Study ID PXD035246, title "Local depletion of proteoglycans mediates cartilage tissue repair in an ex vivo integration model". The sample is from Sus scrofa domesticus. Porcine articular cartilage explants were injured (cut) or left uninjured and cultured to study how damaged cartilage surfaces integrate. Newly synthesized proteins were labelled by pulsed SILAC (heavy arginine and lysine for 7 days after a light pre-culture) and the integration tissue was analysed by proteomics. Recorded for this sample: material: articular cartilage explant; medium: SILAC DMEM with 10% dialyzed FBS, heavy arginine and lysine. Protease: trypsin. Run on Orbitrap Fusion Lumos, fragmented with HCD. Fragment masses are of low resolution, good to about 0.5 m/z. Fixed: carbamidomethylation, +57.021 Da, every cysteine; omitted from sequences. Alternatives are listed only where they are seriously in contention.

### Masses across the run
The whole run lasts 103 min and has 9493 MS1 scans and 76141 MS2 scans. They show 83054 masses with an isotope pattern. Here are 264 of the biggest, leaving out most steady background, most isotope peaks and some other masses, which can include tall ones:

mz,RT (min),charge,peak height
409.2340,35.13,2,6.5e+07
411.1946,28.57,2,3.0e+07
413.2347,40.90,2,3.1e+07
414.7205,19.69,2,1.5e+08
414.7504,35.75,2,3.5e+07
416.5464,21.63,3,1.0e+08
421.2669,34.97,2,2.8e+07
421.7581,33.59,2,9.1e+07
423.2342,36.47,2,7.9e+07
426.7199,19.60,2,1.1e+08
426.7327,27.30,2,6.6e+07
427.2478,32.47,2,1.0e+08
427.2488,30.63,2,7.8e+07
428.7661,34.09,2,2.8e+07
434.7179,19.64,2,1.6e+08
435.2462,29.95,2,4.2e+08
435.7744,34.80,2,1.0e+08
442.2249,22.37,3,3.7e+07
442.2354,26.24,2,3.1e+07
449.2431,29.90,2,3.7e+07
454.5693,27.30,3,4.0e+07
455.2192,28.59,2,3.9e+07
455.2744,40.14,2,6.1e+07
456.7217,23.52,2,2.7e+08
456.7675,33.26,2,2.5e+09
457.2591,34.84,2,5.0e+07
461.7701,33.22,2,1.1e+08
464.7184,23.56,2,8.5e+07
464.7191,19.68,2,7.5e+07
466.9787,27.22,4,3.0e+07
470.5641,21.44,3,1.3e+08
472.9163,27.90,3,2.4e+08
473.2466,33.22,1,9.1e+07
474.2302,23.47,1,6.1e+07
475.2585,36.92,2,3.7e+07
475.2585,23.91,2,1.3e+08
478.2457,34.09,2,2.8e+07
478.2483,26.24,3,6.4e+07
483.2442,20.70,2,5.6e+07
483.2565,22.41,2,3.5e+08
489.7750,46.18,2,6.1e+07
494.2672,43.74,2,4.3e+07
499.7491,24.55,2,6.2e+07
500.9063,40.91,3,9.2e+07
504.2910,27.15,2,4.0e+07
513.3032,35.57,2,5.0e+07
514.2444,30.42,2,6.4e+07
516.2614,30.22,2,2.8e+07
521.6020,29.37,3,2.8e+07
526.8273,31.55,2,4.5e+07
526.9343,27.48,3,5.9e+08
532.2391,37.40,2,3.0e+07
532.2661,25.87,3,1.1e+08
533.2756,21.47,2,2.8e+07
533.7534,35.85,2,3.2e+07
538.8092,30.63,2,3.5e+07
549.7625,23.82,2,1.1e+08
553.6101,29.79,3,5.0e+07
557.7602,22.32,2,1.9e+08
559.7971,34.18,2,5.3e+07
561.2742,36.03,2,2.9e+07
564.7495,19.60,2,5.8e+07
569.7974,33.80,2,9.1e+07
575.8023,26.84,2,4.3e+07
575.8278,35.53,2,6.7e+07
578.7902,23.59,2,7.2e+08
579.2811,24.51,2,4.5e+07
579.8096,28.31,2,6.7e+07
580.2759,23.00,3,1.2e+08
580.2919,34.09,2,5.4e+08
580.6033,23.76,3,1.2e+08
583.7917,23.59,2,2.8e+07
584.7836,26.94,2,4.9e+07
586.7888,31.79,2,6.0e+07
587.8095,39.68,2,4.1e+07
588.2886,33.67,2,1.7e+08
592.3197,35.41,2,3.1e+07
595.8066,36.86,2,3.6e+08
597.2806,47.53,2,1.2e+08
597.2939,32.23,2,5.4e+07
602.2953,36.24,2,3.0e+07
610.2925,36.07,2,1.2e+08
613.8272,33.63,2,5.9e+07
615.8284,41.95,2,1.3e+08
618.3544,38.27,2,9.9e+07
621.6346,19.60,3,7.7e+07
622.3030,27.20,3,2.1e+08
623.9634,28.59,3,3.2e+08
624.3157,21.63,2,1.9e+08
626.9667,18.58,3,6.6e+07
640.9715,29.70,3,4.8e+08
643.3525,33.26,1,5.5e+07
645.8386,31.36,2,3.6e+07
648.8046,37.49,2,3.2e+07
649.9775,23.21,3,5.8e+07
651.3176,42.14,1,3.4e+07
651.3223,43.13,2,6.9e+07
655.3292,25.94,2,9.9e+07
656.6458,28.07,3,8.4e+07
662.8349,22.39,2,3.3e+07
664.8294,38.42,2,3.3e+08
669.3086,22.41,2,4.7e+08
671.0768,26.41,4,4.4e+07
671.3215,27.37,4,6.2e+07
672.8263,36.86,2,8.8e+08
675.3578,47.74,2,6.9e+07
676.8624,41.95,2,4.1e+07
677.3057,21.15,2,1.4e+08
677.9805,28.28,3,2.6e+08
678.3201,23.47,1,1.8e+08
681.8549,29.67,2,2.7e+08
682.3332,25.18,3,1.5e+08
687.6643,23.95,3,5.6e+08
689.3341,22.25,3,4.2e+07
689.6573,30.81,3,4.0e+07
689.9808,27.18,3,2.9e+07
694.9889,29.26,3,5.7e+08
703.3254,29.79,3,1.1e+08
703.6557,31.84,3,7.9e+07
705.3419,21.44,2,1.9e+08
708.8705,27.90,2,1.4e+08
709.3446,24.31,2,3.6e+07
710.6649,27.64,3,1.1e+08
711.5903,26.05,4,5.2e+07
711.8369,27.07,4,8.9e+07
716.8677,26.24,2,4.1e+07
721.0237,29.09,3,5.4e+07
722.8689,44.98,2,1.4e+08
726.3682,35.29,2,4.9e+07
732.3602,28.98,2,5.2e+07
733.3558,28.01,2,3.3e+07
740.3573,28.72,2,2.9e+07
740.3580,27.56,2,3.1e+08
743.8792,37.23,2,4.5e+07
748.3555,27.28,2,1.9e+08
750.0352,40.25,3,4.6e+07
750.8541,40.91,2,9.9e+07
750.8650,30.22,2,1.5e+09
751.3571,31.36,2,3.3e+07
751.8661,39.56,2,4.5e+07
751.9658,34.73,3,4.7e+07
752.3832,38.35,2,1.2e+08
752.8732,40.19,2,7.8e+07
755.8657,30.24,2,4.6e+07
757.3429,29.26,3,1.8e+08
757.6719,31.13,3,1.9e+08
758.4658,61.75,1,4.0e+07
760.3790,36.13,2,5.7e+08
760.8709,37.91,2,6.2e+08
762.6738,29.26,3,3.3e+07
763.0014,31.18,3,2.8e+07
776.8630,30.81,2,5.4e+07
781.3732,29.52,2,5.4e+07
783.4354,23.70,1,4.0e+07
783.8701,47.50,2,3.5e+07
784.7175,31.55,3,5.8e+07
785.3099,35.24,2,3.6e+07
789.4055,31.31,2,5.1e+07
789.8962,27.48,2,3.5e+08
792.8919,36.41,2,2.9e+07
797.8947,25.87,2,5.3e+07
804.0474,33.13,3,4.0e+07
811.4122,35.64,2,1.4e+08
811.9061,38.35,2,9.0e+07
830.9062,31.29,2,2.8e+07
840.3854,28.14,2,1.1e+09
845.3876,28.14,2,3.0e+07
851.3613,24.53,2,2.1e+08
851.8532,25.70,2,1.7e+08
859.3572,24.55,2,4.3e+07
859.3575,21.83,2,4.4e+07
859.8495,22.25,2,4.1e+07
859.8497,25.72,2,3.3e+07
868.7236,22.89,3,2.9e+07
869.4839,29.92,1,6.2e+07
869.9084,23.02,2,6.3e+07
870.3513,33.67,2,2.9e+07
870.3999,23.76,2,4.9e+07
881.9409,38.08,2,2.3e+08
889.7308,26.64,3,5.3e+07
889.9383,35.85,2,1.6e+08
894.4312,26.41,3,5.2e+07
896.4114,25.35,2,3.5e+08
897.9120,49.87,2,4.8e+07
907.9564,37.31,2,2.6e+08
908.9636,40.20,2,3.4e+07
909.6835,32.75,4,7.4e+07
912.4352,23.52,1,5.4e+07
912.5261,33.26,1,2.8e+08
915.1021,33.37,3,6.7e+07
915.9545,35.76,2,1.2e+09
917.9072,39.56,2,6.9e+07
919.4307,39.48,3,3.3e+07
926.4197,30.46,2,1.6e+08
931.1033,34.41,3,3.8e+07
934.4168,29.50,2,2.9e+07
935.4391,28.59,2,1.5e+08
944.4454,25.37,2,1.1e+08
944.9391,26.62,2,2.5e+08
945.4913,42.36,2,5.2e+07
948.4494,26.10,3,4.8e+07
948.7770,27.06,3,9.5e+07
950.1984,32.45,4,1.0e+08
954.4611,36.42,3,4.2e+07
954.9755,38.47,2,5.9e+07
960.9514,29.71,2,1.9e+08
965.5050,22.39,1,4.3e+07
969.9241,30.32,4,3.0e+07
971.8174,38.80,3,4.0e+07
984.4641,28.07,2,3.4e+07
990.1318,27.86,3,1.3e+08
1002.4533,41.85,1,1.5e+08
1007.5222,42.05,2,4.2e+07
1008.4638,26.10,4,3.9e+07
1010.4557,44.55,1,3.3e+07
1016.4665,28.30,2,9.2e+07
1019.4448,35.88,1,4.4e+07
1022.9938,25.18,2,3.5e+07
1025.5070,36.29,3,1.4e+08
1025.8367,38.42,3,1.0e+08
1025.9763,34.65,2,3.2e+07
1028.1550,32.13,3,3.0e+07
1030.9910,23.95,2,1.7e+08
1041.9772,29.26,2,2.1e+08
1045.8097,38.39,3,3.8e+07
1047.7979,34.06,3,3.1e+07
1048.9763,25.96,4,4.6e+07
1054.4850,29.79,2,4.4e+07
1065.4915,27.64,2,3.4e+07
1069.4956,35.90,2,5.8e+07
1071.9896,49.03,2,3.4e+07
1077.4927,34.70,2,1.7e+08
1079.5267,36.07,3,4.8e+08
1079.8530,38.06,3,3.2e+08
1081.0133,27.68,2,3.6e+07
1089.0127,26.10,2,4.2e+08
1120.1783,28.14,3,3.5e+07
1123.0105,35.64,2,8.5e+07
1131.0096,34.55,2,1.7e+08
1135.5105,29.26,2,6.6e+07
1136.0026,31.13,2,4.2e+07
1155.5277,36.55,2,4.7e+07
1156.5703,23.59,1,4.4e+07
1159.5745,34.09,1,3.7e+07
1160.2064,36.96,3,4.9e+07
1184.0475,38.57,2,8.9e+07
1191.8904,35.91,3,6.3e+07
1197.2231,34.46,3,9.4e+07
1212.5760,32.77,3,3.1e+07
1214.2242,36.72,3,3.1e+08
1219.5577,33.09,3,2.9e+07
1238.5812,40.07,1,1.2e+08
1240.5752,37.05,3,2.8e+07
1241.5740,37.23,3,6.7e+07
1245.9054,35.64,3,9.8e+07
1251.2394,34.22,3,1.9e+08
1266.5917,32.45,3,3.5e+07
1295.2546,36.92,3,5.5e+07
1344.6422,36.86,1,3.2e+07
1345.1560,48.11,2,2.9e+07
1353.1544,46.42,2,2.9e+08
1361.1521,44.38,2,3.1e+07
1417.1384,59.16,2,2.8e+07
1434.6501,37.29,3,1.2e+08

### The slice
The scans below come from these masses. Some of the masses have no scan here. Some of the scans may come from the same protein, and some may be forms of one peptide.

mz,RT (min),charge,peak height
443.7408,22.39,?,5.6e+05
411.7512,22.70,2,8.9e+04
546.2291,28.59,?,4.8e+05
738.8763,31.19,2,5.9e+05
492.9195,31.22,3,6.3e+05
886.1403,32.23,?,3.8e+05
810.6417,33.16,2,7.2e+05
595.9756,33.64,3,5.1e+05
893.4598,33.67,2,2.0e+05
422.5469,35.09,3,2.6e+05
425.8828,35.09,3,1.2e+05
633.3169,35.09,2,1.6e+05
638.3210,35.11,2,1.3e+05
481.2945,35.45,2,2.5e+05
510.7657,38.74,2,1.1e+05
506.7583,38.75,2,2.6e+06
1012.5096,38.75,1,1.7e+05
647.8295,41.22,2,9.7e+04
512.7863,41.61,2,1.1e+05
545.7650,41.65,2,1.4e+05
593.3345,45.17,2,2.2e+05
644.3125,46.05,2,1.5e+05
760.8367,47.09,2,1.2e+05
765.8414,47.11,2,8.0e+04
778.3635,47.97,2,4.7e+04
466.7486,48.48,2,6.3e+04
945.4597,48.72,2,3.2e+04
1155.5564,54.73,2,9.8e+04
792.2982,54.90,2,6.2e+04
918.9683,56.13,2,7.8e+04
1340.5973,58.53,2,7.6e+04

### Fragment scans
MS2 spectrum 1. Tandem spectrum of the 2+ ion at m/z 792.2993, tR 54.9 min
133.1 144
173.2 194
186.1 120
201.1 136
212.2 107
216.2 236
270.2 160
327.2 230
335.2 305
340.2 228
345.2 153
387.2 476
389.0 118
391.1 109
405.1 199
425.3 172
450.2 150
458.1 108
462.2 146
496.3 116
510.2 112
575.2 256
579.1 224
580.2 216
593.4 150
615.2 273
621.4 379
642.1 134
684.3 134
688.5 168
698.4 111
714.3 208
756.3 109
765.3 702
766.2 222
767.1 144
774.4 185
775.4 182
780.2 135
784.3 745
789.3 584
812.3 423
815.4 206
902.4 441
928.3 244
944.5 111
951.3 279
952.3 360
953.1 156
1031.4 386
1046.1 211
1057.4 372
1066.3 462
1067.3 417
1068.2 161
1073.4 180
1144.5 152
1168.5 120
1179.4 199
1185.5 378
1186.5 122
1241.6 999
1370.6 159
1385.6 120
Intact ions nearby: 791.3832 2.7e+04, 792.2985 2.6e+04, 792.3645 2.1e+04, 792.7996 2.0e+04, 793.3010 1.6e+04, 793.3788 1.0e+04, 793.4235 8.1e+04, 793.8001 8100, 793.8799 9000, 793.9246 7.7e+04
Candidate sequences:
- EDCLDWWEDCR (prob. 99%)
Matched peaks:
m/z 335.2: y2
m/z 450.2: y3
m/z 579.1: y4
m/z 765.3: y5
m/z 951.3: y6
m/z 1066.3: y7
m/z 1179.4: y8
m/z 405.1: b3
m/z 387.2: b3-H2O
m/z 615.2: b5-H2O
m/z 766.2: y5 iso1

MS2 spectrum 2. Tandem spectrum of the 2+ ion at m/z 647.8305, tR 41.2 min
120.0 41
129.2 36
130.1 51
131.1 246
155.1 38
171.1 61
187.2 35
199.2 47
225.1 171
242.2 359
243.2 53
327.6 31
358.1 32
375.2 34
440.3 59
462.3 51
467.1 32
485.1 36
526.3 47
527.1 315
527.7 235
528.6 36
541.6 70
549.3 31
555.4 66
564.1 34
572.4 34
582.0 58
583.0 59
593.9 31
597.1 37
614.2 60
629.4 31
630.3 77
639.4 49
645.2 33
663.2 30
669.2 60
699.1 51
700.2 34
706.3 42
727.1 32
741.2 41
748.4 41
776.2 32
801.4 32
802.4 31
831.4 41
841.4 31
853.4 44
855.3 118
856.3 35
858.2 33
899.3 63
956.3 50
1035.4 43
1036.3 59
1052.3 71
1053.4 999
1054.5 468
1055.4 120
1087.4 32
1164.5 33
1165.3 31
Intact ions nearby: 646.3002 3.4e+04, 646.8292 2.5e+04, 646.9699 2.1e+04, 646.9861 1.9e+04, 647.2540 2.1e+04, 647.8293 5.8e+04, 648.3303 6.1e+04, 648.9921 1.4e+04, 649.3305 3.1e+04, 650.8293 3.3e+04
Candidate sequences:
- LQPTWNDLGDK(+8) (prob. 99%)
Matched peaks:
m/z 155.1: y1
m/z 555.4: y5
m/z 669.2: y6
m/z 956.3: y8
m/z 1053.4: y9
m/z 527.1: y9++
m/z 242.2: b2
m/z 1164.5: y10-NH3
m/z 225.1: b2-NH3
m/z 855.3: y7 or b7
m/z 1054.5: y9 iso1

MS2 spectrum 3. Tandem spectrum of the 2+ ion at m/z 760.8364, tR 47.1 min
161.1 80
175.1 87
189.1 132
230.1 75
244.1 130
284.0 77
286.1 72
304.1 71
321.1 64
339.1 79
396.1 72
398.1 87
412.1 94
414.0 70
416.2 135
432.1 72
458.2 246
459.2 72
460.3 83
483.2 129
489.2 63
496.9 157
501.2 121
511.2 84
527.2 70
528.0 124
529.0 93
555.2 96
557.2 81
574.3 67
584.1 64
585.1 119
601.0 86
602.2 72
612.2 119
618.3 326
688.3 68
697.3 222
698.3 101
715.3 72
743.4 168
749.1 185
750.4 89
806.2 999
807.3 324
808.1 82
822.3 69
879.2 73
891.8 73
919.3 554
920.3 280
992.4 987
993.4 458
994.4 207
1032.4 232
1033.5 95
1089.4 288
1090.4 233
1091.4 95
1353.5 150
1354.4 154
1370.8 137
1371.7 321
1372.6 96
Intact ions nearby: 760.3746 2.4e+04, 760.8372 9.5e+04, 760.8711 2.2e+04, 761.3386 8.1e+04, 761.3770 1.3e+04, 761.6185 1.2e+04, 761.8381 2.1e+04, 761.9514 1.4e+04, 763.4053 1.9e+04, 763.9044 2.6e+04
Candidate sequences:
- GMDQGLLGMCPGER (prob. 99%)
Matched peaks:
m/z 175.1: y1
m/z 458.2: y4
m/z 618.3: y5
m/z 806.2: y7
m/z 919.3: y8
m/z 460.3: y8++
m/z 1032.4: y9
m/z 1089.4: y10
m/z 189.1: b2
m/z 432.1: b4
m/z 489.2: b5
m/z 602.2: b6
m/z 715.3: b7
m/z 414.0: b4-H2O
m/z 584.1: b6-H2O
m/z 585.1: b6-NH3
m/z 697.3: b7-H2O
m/z 161.1: a2
m/z 574.3: a6
m/z 459.2: y4 iso1
m/z 807.3: y7 iso1
m/z 920.3: y8 iso1
m/z 1033.5: y9 iso1
m/z 1090.4: y10 iso1

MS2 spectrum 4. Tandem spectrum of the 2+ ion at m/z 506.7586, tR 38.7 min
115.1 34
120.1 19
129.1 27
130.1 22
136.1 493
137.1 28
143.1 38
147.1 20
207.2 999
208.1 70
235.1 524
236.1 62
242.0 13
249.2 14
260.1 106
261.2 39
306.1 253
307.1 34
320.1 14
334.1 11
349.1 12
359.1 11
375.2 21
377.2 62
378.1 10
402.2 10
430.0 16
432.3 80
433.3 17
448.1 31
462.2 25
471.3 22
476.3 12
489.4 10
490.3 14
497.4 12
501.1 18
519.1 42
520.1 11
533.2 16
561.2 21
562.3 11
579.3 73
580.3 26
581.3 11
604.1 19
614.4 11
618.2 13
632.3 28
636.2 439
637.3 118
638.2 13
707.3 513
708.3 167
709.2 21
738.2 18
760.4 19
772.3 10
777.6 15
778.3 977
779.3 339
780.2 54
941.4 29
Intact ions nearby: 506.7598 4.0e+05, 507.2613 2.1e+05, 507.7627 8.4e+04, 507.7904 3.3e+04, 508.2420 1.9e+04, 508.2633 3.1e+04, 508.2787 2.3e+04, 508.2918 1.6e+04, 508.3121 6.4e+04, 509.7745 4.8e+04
Candidate sequences:
- AYAAGFGDLK (prob. 99%)
Matched peaks:
m/z 260.1: y2
m/z 375.2: y3
m/z 432.3: y4
m/z 579.3: y5
m/z 636.2: y6
m/z 707.3: y7
m/z 778.3: y8
m/z 941.4: y9
m/z 471.3: y9++
m/z 235.1: b2
m/z 306.1: b3
m/z 377.2: b4
m/z 129.1: y1-H2O
m/z 561.2: y5-H2O
m/z 462.2: y9-H2O++
m/z 207.2: a2
m/z 136.1: Imm-Y
m/z 378.1: b4 iso1
m/z 433.3: y4 iso1
m/z 580.3: y5 iso1
m/z 637.3: y6 iso1
m/z 708.3: y7 iso1
m/z 779.3: y8 iso1

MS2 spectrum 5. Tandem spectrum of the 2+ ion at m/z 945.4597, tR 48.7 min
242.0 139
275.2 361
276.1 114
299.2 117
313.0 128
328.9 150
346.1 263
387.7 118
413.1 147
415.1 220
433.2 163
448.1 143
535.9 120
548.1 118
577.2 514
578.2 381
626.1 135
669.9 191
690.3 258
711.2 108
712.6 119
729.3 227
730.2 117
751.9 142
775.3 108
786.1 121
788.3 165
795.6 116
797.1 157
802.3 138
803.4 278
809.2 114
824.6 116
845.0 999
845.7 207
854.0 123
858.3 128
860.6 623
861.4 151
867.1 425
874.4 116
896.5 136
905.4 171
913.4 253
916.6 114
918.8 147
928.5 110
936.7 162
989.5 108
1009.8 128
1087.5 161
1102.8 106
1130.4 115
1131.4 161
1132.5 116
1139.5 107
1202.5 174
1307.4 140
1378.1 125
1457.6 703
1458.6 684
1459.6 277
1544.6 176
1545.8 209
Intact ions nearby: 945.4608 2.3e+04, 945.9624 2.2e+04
Candidate sequences:
- NCASPSAASQLILPDSMK (prob. 99%)
Matched peaks:
m/z 577.2: y5
m/z 690.3: y6
m/z 803.4: y7
m/z 1131.4: y10
m/z 1202.5: y11
m/z 1457.6: y14
m/z 729.3: y14++
m/z 275.2: b2
m/z 346.1: b3
m/z 433.2: b4
m/z 1087.5: b11
m/z 415.1: b4-H2O
m/z 936.7: p-H2O++
m/z 1132.5: y10 iso1
m/z 1458.6: y14 iso1

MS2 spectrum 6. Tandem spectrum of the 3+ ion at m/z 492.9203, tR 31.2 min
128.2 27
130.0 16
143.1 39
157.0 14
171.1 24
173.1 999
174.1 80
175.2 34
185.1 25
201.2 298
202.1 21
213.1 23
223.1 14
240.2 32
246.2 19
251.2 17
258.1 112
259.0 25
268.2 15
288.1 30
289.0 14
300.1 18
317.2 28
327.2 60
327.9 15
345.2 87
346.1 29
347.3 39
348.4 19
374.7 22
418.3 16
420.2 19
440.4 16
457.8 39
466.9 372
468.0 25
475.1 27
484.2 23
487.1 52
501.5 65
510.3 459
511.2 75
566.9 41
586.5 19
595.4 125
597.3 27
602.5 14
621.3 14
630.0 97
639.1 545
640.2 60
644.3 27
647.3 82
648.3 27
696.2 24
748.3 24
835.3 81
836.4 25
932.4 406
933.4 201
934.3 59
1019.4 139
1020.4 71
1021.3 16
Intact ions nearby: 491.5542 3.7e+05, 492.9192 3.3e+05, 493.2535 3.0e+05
Candidate sequences:
- SLSGLSPSTHYTAR (prob. 99%)
Matched peaks:
m/z 347.3: y3
m/z 647.3: y5
m/z 748.3: y6
m/z 374.7: y6++
m/z 835.3: y7
m/z 932.4: y8
m/z 466.9: y8++
m/z 1019.4: y9
m/z 566.9: y10++
m/z 595.4: y11++
m/z 639.1: y12++
m/z 201.2: b2
m/z 288.1: b3
m/z 345.2: b4
m/z 484.2: b10++
m/z 630.0: y12-H2O++
m/z 327.2: b4-H2O
m/z 173.1: a2
m/z 510.3: y4 or y9++
m/z 487.1: p-H2O+++
m/z 648.3: y5 iso1
m/z 836.4: y7 iso1
m/z 933.4: y8 iso1
m/z 1020.4: y9 iso1

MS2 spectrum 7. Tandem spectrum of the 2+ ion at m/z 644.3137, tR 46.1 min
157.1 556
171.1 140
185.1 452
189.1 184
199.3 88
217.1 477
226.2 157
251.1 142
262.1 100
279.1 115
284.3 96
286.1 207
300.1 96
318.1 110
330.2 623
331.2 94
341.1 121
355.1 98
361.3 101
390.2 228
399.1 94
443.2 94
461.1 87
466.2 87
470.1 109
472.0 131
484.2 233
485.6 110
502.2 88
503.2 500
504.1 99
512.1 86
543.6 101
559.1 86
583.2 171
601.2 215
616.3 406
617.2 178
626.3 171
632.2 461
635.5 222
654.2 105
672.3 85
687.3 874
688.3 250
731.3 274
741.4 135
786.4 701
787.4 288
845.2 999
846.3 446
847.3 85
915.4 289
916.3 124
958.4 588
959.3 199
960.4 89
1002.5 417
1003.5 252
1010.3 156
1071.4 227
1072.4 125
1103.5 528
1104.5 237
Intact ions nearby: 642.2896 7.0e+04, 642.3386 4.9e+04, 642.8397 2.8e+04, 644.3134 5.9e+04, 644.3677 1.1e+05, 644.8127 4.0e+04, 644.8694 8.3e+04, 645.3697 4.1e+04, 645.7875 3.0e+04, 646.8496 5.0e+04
Candidate sequences:
- TDLLNVCMDAK(+8) (prob. 99%)
Matched peaks:
m/z 226.2: y2
m/z 341.1: y3
m/z 472.0: y4
m/z 632.2: y5
m/z 731.3: y6
m/z 845.2: y7
m/z 958.4: y8
m/z 1071.4: y9
m/z 217.1: b2
m/z 330.2: b3
m/z 443.2: b4
m/z 189.1: a2
m/z 635.5: p-H2O++
m/z 846.3: y7 iso1
m/z 959.3: y8 iso1
m/z 1072.4: y9 iso1

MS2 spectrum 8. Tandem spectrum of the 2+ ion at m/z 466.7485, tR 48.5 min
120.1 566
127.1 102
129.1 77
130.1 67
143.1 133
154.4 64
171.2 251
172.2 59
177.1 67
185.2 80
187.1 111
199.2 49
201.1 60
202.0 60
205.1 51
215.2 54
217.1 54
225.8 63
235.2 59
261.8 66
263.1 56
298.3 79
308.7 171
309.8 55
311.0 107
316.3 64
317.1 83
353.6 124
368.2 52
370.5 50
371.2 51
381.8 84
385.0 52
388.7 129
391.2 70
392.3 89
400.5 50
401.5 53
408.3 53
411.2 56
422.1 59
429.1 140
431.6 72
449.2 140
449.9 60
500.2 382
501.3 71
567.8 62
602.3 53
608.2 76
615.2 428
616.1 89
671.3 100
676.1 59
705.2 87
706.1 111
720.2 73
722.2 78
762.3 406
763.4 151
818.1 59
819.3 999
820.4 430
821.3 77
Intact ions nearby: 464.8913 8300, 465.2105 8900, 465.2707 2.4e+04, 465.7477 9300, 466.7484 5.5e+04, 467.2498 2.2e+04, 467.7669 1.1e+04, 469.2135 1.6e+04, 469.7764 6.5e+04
Candidate sequences:
- IGFDAIMR(+10) (prob. 99%)
Matched peaks:
m/z 185.2: y1
m/z 429.1: y3
m/z 500.2: y4
m/z 615.2: y5
m/z 762.3: y6
m/z 381.8: y6++
m/z 819.3: y7
m/z 171.2: b2
m/z 411.2: y3-H2O
m/z 143.1: a2
m/z 120.1: Imm-F
m/z 501.3: y4 iso1
m/z 616.1: y5 iso1
m/z 763.4: y6 iso1
m/z 820.4: y7 iso1

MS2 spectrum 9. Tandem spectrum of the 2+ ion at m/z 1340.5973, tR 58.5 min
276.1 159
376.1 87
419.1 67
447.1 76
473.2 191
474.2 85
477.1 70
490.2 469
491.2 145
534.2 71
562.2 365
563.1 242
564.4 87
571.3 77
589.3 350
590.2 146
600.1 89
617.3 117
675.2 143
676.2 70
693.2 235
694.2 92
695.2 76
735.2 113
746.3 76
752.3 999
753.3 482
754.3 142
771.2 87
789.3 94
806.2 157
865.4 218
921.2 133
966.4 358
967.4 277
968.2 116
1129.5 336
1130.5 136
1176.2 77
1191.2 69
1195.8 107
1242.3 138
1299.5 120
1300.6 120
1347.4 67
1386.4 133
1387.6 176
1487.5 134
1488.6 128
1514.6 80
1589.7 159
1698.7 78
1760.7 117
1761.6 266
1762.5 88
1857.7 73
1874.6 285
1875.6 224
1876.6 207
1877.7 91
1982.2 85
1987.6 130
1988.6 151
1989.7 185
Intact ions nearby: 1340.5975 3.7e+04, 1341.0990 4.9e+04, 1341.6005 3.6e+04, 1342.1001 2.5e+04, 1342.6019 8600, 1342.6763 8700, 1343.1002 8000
Candidate sequences:
- DCSQAMLNGDTTSGLYTIYVNNDK (prob. 99%)
Matched peaks:
m/z 376.1: y3
m/z 490.2: y4
m/z 589.3: y5
m/z 752.3: y6
m/z 865.4: y7
m/z 966.4: y8
m/z 1129.5: y9
m/z 1299.5: y11
m/z 1760.7: y16
m/z 276.1: b2
m/z 562.2: b5
m/z 693.2: b6
m/z 806.2: b7
m/z 571.3: y5-H2O
m/z 1857.7: y17-NH3
m/z 675.2: b6-H2O
m/z 789.3: b7-NH3
m/z 534.2: a5
m/z 473.2: y4-NH3 or b4-H2O
m/z 735.2: y6-NH3 or y13-H2O++
m/z 590.2: y5 iso1
m/z 694.2: b6 iso1
m/z 753.3: y6 iso1
m/z 967.4: y8 iso1
m/z 1130.5: y9 iso1
m/z 1300.6: y11 iso1

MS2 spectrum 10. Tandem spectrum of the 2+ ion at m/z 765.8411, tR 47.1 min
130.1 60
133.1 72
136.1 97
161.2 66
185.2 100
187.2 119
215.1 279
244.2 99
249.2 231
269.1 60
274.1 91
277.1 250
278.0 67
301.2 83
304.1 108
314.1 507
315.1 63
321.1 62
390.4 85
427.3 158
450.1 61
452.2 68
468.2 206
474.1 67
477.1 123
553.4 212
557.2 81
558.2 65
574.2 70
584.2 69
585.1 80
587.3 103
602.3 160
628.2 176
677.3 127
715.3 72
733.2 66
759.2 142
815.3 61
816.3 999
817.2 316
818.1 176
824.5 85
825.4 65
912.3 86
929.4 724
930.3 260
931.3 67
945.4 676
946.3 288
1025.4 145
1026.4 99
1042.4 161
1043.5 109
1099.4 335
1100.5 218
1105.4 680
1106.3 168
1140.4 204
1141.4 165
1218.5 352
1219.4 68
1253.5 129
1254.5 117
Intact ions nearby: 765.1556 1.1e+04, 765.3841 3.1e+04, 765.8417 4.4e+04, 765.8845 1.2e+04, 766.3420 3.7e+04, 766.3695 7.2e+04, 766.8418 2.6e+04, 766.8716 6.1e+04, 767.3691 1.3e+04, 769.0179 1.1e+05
Against scan 3, this peptide measures about 10.01 Da heavier. Recurring here: scan 3's b6 and b7. Moved by the same mass: that scan's y4 to 468.2, y5 to 628.2, y7 to 816.3, y8 to 929.4, y9 to 1042.4.
Candidate sequences:
- GMDQGLLGMCPGER(+10) (prob. 99%)
Matched peaks:
m/z 314.1: y2
m/z 468.2: y4
m/z 628.2: y5
m/z 759.2: y6
m/z 816.3: y7
m/z 929.4: y8
m/z 1042.4: y9
m/z 1099.4: y10
m/z 304.1: b3
m/z 602.3: b6
m/z 715.3: b7
m/z 450.1: y4-H2O
m/z 912.3: y8-NH3
m/z 1025.4: y9-NH3
m/z 584.2: b6-H2O
m/z 585.1: b6-NH3
m/z 574.2: a6
m/z 817.2: y7 iso1
m/z 930.3: y8 iso1
m/z 1026.4: y9-NH3 iso1
m/z 1043.5: y9 iso1
m/z 1100.5: y10 iso1

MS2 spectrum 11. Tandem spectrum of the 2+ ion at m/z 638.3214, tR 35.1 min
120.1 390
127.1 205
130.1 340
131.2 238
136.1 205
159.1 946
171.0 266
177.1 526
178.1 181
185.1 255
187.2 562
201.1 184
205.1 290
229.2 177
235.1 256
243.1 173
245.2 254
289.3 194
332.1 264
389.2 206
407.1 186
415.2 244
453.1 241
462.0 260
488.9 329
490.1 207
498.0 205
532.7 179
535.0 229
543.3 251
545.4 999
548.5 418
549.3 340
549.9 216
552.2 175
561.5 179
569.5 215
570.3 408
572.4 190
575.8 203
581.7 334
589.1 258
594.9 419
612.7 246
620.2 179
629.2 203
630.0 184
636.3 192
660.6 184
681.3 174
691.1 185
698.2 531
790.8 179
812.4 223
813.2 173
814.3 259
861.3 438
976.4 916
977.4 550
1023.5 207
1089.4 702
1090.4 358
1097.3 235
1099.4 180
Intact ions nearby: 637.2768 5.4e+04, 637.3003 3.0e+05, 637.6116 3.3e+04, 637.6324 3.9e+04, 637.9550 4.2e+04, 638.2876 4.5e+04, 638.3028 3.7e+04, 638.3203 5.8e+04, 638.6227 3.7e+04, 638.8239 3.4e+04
Candidate sequences:
- SVIDYQTHFR(+10) (prob. 99%)
Matched peaks:
m/z 185.1: y1
m/z 332.1: y2
m/z 570.3: y4
m/z 698.2: y5
m/z 861.3: y6
m/z 976.4: y7
m/z 488.9: y7++
m/z 1089.4: y8
m/z 545.4: y8++
m/z 594.9: y9++
m/z 187.2: b2
m/z 415.2: b4
m/z 552.2: y4-H2O
m/z 681.3: y5-NH3
m/z 159.1: a2
m/z 629.2: p-H2O++
m/z 120.1: Imm-F
m/z 136.1: Imm-Y
m/z 977.4: y7 iso1
m/z 1090.4: y8 iso1

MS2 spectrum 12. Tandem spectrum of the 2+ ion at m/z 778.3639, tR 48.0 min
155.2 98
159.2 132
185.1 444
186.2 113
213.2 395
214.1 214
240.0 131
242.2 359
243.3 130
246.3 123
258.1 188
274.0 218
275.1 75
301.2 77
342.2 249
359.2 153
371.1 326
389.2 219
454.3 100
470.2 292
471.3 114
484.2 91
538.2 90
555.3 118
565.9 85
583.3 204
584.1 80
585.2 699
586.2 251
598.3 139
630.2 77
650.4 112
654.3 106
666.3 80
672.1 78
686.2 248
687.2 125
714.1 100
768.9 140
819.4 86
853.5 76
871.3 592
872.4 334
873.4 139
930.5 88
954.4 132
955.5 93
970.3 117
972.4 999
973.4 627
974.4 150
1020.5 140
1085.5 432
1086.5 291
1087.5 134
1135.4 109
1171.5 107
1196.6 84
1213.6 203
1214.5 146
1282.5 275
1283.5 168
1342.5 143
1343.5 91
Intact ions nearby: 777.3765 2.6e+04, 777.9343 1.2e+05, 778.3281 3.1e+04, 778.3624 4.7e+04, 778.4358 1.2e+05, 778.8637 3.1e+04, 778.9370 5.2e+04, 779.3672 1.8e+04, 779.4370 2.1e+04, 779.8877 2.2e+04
Candidate sequences:
- LCFDNSFSTISEK(+8) (prob. 98%)
Matched peaks:
m/z 155.2: y1
m/z 371.1: y3
m/z 484.2: y4
m/z 585.2: y5
m/z 672.1: y6
m/z 819.4: y7
m/z 1020.5: y9
m/z 1135.4: y10
m/z 1282.5: y11
m/z 274.0: b2
m/z 650.4: b5
m/z 654.3: y6-H2O
m/z 954.4: b8-NH3
m/z 246.3: a2
m/z 586.2: y5 iso1
m/z 955.5: b8-NH3 iso1
m/z 1283.5: y11 iso1

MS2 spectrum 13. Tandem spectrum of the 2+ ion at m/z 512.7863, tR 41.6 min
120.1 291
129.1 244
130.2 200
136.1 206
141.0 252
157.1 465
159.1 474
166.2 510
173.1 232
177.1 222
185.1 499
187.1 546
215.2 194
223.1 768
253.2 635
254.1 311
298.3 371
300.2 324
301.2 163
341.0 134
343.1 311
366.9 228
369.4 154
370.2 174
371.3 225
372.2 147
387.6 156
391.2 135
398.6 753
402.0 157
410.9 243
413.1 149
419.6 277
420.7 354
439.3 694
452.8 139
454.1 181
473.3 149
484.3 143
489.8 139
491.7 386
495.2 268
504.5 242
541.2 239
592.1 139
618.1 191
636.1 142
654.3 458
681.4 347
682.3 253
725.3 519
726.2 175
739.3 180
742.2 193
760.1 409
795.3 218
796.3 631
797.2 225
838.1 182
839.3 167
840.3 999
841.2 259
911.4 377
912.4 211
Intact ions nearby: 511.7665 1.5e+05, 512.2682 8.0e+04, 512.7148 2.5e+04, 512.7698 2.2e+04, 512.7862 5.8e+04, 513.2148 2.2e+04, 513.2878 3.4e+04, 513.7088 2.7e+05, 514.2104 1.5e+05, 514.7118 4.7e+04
Candidate sequences:
- LADALQDLR(+10) (prob. 99%)
Matched peaks:
m/z 298.3: y2
m/z 413.1: y3
m/z 541.2: y4
m/z 654.3: y5
m/z 725.3: y6
m/z 840.3: y7
m/z 420.7: y7++
m/z 911.4: y8
m/z 300.2: b3
m/z 484.3: b5
m/z 157.1: a2
m/z 185.1: y1 or b2
m/z 726.2: y6 iso1
m/z 841.2: y7 iso1
m/z 912.4: y8 iso1

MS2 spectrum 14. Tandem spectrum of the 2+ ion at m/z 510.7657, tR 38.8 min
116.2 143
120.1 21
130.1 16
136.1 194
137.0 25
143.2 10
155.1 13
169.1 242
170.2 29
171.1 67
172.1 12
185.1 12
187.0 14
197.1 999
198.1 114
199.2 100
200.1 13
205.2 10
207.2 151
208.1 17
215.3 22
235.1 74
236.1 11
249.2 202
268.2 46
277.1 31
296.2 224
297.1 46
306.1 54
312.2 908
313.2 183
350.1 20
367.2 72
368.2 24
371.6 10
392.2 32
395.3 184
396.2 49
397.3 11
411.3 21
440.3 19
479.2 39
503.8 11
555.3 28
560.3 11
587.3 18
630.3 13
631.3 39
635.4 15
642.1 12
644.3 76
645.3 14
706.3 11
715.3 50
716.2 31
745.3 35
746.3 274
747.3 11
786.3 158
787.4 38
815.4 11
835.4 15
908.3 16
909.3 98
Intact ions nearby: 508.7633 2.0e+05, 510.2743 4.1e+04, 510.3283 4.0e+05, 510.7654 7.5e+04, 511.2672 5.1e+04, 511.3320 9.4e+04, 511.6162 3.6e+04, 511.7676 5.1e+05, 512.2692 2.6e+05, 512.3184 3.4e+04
Compared with scan 4, this peptide measures about 8.01 Da heavier. The peaks in common include scan 4's b2 and b3. Moved by the same mass: scan 4's y2 to 268.2, y6 to 644.3, y7 to 715.3, y8 to 786.3.
Candidate sequences:
- AYAAGFGDLK(+8) (prob. 90%)
Matched peaks:
m/z 268.2: y2
m/z 644.3: y6
m/z 715.3: y7
m/z 786.3: y8
m/z 235.1: b2
m/z 306.1: b3
m/z 207.2: a2
m/z 120.1: Imm-F
m/z 136.1: Imm-Y
m/z 645.3: y6 iso1
m/z 787.4: y8 iso1

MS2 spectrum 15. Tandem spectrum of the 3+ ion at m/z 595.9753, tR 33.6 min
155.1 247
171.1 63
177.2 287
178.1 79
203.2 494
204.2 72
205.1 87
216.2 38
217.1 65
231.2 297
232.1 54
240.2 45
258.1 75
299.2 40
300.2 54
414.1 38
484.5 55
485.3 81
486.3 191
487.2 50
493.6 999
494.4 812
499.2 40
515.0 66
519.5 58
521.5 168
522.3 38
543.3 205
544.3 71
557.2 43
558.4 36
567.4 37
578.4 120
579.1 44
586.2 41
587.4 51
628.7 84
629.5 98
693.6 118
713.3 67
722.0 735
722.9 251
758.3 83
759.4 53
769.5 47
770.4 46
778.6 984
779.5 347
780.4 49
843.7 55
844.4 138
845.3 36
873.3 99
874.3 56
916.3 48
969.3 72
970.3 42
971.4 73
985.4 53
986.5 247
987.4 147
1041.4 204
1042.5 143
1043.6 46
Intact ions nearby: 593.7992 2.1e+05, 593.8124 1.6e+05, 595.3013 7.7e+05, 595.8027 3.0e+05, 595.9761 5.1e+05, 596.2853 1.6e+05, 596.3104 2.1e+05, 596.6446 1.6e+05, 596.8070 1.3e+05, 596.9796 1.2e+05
Candidate sequences:
- VMLGETNPADSKPGTIR (prob. 98%)
Matched peaks:
m/z 543.3: y5
m/z 758.3: y7
m/z 873.3: y8
m/z 1041.4: y10
m/z 521.5: y10++
m/z 578.4: y11++
m/z 628.7: y12++
m/z 693.6: y13++
m/z 722.0: y14++
m/z 778.6: y15++
m/z 844.4: y16++
m/z 231.2: b2
m/z 203.2: a2
m/z 544.3: y5 iso1
m/z 759.4: y7 iso1
m/z 874.3: y8 iso1
m/z 1042.5: y10 iso1

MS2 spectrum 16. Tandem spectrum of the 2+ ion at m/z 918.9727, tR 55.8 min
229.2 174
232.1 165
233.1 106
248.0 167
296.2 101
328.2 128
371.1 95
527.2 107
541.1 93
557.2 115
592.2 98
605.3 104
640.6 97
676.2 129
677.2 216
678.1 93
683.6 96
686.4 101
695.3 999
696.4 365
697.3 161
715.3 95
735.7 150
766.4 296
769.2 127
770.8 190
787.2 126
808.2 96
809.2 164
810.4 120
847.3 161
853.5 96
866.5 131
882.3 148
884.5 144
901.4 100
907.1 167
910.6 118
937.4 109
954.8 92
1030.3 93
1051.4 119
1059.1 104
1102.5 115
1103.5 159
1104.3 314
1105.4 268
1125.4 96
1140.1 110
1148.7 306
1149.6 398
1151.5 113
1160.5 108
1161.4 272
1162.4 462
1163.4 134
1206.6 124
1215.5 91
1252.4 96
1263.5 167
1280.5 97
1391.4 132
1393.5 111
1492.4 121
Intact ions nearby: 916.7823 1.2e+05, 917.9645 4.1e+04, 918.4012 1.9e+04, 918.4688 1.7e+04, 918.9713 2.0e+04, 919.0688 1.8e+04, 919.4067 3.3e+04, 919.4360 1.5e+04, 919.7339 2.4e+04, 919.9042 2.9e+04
Candidate sequences:
- DTVQLETLELPPGCVR(+10) (prob. 99%)
Matched peaks:
m/z 695.3: y6
m/z 808.2: y7
m/z 937.4: y8
m/z 1151.5: y10
m/z 1280.5: y11
m/z 557.2: b5
m/z 686.4: b6
m/z 787.2: b7
m/z 1263.5: y11-NH3
m/z 769.2: b7-H2O
m/z 1393.5: b13 or y12
m/z 696.4: y6 iso1

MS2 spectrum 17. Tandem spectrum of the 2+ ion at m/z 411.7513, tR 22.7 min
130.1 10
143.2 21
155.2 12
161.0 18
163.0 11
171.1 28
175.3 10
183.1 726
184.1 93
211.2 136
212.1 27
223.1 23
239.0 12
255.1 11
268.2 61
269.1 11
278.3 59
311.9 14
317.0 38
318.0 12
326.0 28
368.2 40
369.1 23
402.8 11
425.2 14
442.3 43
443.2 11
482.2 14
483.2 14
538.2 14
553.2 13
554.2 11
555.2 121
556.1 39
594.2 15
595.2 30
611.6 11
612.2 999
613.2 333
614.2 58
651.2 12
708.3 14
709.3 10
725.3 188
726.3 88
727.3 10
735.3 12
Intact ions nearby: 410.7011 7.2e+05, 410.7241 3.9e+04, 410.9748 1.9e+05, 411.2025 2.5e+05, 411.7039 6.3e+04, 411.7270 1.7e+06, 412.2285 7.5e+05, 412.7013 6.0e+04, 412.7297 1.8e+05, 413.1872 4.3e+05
Candidate sequences:
- IPWSALK(+8) (prob. 90%)
Matched peaks:
m/z 268.2: y2
m/z 612.2: y5
m/z 211.2: b2
m/z 555.2: b5
m/z 595.2: y5-NH3
m/z 183.1: a2
m/z 556.1: b5 iso1
m/z 613.2: y5 iso1

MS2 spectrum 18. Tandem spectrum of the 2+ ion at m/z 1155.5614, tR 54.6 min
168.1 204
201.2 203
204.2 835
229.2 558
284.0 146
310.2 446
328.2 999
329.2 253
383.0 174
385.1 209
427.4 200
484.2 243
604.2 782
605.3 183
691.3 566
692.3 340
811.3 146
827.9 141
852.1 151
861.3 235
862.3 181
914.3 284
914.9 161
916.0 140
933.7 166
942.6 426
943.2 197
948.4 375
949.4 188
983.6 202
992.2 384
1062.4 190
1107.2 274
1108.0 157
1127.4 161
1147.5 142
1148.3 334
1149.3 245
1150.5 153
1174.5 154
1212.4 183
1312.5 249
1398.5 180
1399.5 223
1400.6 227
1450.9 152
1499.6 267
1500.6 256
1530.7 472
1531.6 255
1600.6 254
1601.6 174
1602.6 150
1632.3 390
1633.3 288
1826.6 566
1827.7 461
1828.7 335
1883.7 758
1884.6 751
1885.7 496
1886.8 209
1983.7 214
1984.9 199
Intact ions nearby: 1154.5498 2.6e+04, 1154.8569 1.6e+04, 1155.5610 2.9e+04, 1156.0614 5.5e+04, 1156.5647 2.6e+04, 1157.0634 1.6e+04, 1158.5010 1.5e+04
Candidate sequences:
- EVVVGPETTSYSLSGLSPSTHY (prob. 99%)
Matched peaks:
m/z 604.2: y5
m/z 691.3: y6
m/z 861.3: y8
m/z 948.4: y9
m/z 1148.3: y11
m/z 1398.5: y13
m/z 1499.6: y14
m/z 1600.6: y15
m/z 1826.6: y17
m/z 914.3: y17++
m/z 1883.7: y18
m/z 942.6: y18++
m/z 992.2: y19++
m/z 229.2: b2
m/z 328.2: b3
m/z 427.4: b4
m/z 484.2: b5
m/z 811.3: b8
m/z 310.2: b3-H2O
m/z 201.2: a2
m/z 605.3: y5 iso1
m/z 949.4: y9 iso1
m/z 1149.3: y11 iso1
m/z 1500.6: y14 iso1
m/z 1601.6: y15 iso1
m/z 1827.7: y17 iso1
m/z 1884.6: y18 iso1

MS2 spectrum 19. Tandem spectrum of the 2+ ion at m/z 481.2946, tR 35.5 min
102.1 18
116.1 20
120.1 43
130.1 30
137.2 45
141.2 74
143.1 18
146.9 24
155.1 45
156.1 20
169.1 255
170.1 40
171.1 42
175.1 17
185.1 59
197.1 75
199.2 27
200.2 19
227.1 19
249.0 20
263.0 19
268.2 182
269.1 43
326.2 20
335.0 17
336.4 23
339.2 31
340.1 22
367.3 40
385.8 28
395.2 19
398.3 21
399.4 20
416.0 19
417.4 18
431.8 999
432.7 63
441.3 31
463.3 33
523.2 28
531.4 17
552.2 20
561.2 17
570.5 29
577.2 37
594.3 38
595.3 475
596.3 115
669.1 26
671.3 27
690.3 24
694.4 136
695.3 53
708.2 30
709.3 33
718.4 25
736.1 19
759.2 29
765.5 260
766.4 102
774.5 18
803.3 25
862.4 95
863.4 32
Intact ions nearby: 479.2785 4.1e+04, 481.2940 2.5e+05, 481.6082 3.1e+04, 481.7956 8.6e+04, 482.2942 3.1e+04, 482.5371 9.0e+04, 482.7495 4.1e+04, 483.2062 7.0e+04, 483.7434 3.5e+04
Candidate sequences:
- VPAVPETLK(+8) (prob. 99%)
Matched peaks:
m/z 155.1: y1
m/z 595.3: y5
m/z 765.5: y7
m/z 862.4: y8
m/z 431.8: y8++
m/z 197.1: b2
m/z 367.3: b4
m/z 137.2: y1-H2O
m/z 169.1: a2
m/z 268.2: b3 or y2
m/z 694.4: y6 or b7
m/z 596.3: y5 iso1
m/z 766.4: y7 iso1
m/z 863.4: y8 iso1

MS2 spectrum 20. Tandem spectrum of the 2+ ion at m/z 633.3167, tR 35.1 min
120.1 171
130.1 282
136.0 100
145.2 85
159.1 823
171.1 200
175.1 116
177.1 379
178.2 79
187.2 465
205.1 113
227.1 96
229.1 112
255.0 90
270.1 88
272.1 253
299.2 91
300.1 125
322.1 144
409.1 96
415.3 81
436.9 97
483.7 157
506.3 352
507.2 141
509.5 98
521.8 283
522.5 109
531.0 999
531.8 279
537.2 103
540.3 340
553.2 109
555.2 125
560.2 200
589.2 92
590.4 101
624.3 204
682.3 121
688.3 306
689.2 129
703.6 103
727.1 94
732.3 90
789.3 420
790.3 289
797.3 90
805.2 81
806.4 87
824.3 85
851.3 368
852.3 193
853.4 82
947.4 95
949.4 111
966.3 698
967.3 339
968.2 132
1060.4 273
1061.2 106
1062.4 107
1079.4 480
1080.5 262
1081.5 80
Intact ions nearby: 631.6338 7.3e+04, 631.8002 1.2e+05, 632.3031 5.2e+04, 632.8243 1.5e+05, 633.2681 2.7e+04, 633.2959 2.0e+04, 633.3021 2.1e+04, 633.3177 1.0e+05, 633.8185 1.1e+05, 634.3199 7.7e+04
Compared with scan 11, this peptide measures about 10.01 Da lighter. Recurring here: scan 11's b2 and b4. Shifted by that mass: that scan's y1 to 175.1, y2 to 322.1, y4 to 560.2, y5 to 688.3, y6 to 851.3.
Candidate sequences:
- SVIDYQTHFR (prob. 99%)
Matched peaks:
m/z 175.1: y1
m/z 322.1: y2
m/z 560.2: y4
m/z 688.3: y5
m/z 851.3: y6
m/z 966.3: y7
m/z 483.7: y7++
m/z 1079.4: y8
m/z 540.3: y8++
m/z 187.2: b2
m/z 300.1: b3
m/z 415.3: b4
m/z 1062.4: y8-NH3
m/z 789.3: b7-H2O
m/z 159.1: a2
m/z 272.1: a3
m/z 624.3: p-H2O++
m/z 120.1: Imm-F
m/z 136.0: Imm-Y
m/z 852.3: y6 iso1
m/z 967.3: y7 iso1
m/z 1080.5: y8 iso1

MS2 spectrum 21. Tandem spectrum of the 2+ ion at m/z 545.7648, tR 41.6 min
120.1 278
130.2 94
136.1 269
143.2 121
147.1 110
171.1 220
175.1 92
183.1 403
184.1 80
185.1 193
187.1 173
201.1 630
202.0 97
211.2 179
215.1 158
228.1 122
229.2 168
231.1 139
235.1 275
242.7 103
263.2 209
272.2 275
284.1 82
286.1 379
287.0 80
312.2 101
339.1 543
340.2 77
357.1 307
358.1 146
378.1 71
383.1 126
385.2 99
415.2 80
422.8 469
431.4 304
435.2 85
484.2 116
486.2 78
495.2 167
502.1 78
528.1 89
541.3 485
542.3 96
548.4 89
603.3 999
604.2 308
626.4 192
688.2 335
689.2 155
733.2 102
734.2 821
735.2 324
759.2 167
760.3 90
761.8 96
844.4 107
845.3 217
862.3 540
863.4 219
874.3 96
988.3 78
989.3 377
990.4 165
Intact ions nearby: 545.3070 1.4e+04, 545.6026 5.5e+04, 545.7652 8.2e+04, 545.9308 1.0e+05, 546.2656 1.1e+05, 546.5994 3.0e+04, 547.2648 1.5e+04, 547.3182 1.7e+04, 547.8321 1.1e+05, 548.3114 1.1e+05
Candidate sequences:
- EVQMGDFVR(+10) (prob. 99%)
Matched peaks:
m/z 185.1: y1
m/z 284.1: y2
m/z 603.3: y5
m/z 734.2: y6
m/z 862.3: y7
m/z 229.2: b2
m/z 357.1: b3
m/z 844.4: y7-H2O
m/z 845.3: y7-NH3
m/z 339.1: b3-H2O
m/z 201.1: a2
m/z 120.1: Imm-F
m/z 604.2: y5 iso1
m/z 735.2: y6 iso1
m/z 863.4: y7 iso1

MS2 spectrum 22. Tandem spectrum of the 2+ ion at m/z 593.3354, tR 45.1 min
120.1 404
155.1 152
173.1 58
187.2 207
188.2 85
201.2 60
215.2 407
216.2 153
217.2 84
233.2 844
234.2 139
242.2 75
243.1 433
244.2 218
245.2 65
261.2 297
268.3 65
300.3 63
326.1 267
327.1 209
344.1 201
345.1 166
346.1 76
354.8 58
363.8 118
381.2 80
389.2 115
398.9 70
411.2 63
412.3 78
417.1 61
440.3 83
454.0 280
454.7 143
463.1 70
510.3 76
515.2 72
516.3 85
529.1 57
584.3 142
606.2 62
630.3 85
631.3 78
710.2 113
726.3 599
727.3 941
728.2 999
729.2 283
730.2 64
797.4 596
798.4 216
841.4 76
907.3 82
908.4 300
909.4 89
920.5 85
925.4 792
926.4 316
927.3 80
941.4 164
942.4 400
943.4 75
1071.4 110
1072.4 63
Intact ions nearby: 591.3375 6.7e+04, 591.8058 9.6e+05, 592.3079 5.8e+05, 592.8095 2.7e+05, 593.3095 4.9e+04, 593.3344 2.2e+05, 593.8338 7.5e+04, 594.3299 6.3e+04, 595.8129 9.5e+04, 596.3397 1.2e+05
Candidate sequences:
- FLQASEELLK(+8) (prob. 99%)
Matched peaks:
m/z 155.1: y1
m/z 268.3: y2
m/z 381.2: y3
m/z 510.3: y4
m/z 726.3: y6
m/z 363.8: y6++
m/z 797.4: y7
m/z 925.4: y8
m/z 261.2: b2
m/z 389.2: b3
m/z 354.8: y6-H2O++
m/z 908.4: y8-NH3
m/z 243.1: b2-H2O
m/z 233.2: a2
m/z 584.3: p-H2O++
m/z 798.4: y7 iso1
m/z 909.4: y8-NH3 iso1
m/z 926.4: y8 iso1

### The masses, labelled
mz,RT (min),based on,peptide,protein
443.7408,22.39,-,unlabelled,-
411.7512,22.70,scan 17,IPWSALK(+8),Cytoplasmic dynein 1 heavy chain 1 (A0A480ITF4)
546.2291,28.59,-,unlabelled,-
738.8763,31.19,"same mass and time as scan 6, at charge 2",SLSGLSPSTHYTAR,TNC
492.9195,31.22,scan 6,SLSGLSPSTHYTAR,TNC
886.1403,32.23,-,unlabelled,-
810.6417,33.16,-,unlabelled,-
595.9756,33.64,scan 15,VMLGETNPADSKPGTIR,NME2
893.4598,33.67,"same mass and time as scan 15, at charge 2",VMLGETNPADSKPGTIR,NME2
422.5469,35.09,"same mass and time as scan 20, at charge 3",SVIDYQTHFR,TMED7
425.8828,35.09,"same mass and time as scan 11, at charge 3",SVIDYQTHFR(+10),TMED7
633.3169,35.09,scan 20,SVIDYQTHFR,TMED7
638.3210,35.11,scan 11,SVIDYQTHFR(+10),TMED7
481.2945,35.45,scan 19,VPAVPETLK(+8),RPL7
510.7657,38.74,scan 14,AYAAGFGDLK(+8),TNC
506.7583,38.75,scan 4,AYAAGFGDLK,TNC
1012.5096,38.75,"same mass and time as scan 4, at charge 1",AYAAGFGDLK,TNC
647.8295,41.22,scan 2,LQPTWNDLGDK(+8),Thioredoxin domain-containing protein 5 (A0A8D1RMH6)
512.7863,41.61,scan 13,LADALQDLR(+10),LMNA
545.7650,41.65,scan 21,EVQMGDFVR(+10),FKBP10
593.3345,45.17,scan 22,FLQASEELLK(+8),NME2
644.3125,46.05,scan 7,TDLLNVCMDAK(+8),Folate receptor beta (A0A4X1V0D5)
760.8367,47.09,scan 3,GMDQGLLGMCPGER,FKBP10
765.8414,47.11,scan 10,GMDQGLLGMCPGER(+10),FKBP10
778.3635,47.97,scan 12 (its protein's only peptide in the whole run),LCFDNSFSTISEK(+8),TMED1 (rests on one peptide)
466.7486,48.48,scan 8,IGFDAIMR(+10),"SEC24 homolog D, COPII coat complex component (A0A8D1FIV5)"
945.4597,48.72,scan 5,NCASPSAASQLILPDSMK,"SEC24 homolog D, COPII coat complex component (A0A8D1FIV5)"
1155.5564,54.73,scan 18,EVVVGPETTSYSLSGLSPSTHY,TNC
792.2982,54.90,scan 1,EDCLDWWEDCR,Folate receptor beta (A0A4X1V0D5)
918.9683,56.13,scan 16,DTVQLETLELPPGCVR(+10),FKBP10
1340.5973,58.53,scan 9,DCSQAMLNGDTTSGLYTIYVNNDK,TNC

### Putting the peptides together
- Scans 1 and 7: 2 peptides of Folate receptor beta (A0A4X1V0D5). These scans cover residues 165-175 and 271-281 of its 393 residues.
- Scans 3, 10, 16 and 21: 3 peptides of peptidylprolyl isomerase (FKBP10, A0A8D1J7R8). These scans cover residues 57-65, 212-225 and 265-280 of its 581 residues.
- Scans 4, 6, 9, 14 and 18: 4 peptides of Tenascin (TNC, Q29116). These scans cover residues 1475-1499, 1528-1551 and 1587-1596 of its 1746 residues.
- Scans 5 and 8: 2 peptides of SEC24 homolog D, COPII coat complex component (A0A8D1FIV5). These scans cover residues 686-693 and 824-841 of its 1087 residues.
- Scans 15 and 22: 2 peptides of Nucleoside diphosphate kinase B (NME2, Q2EN76). These scans cover residues 40-49 and 89-105 of its 152 residues.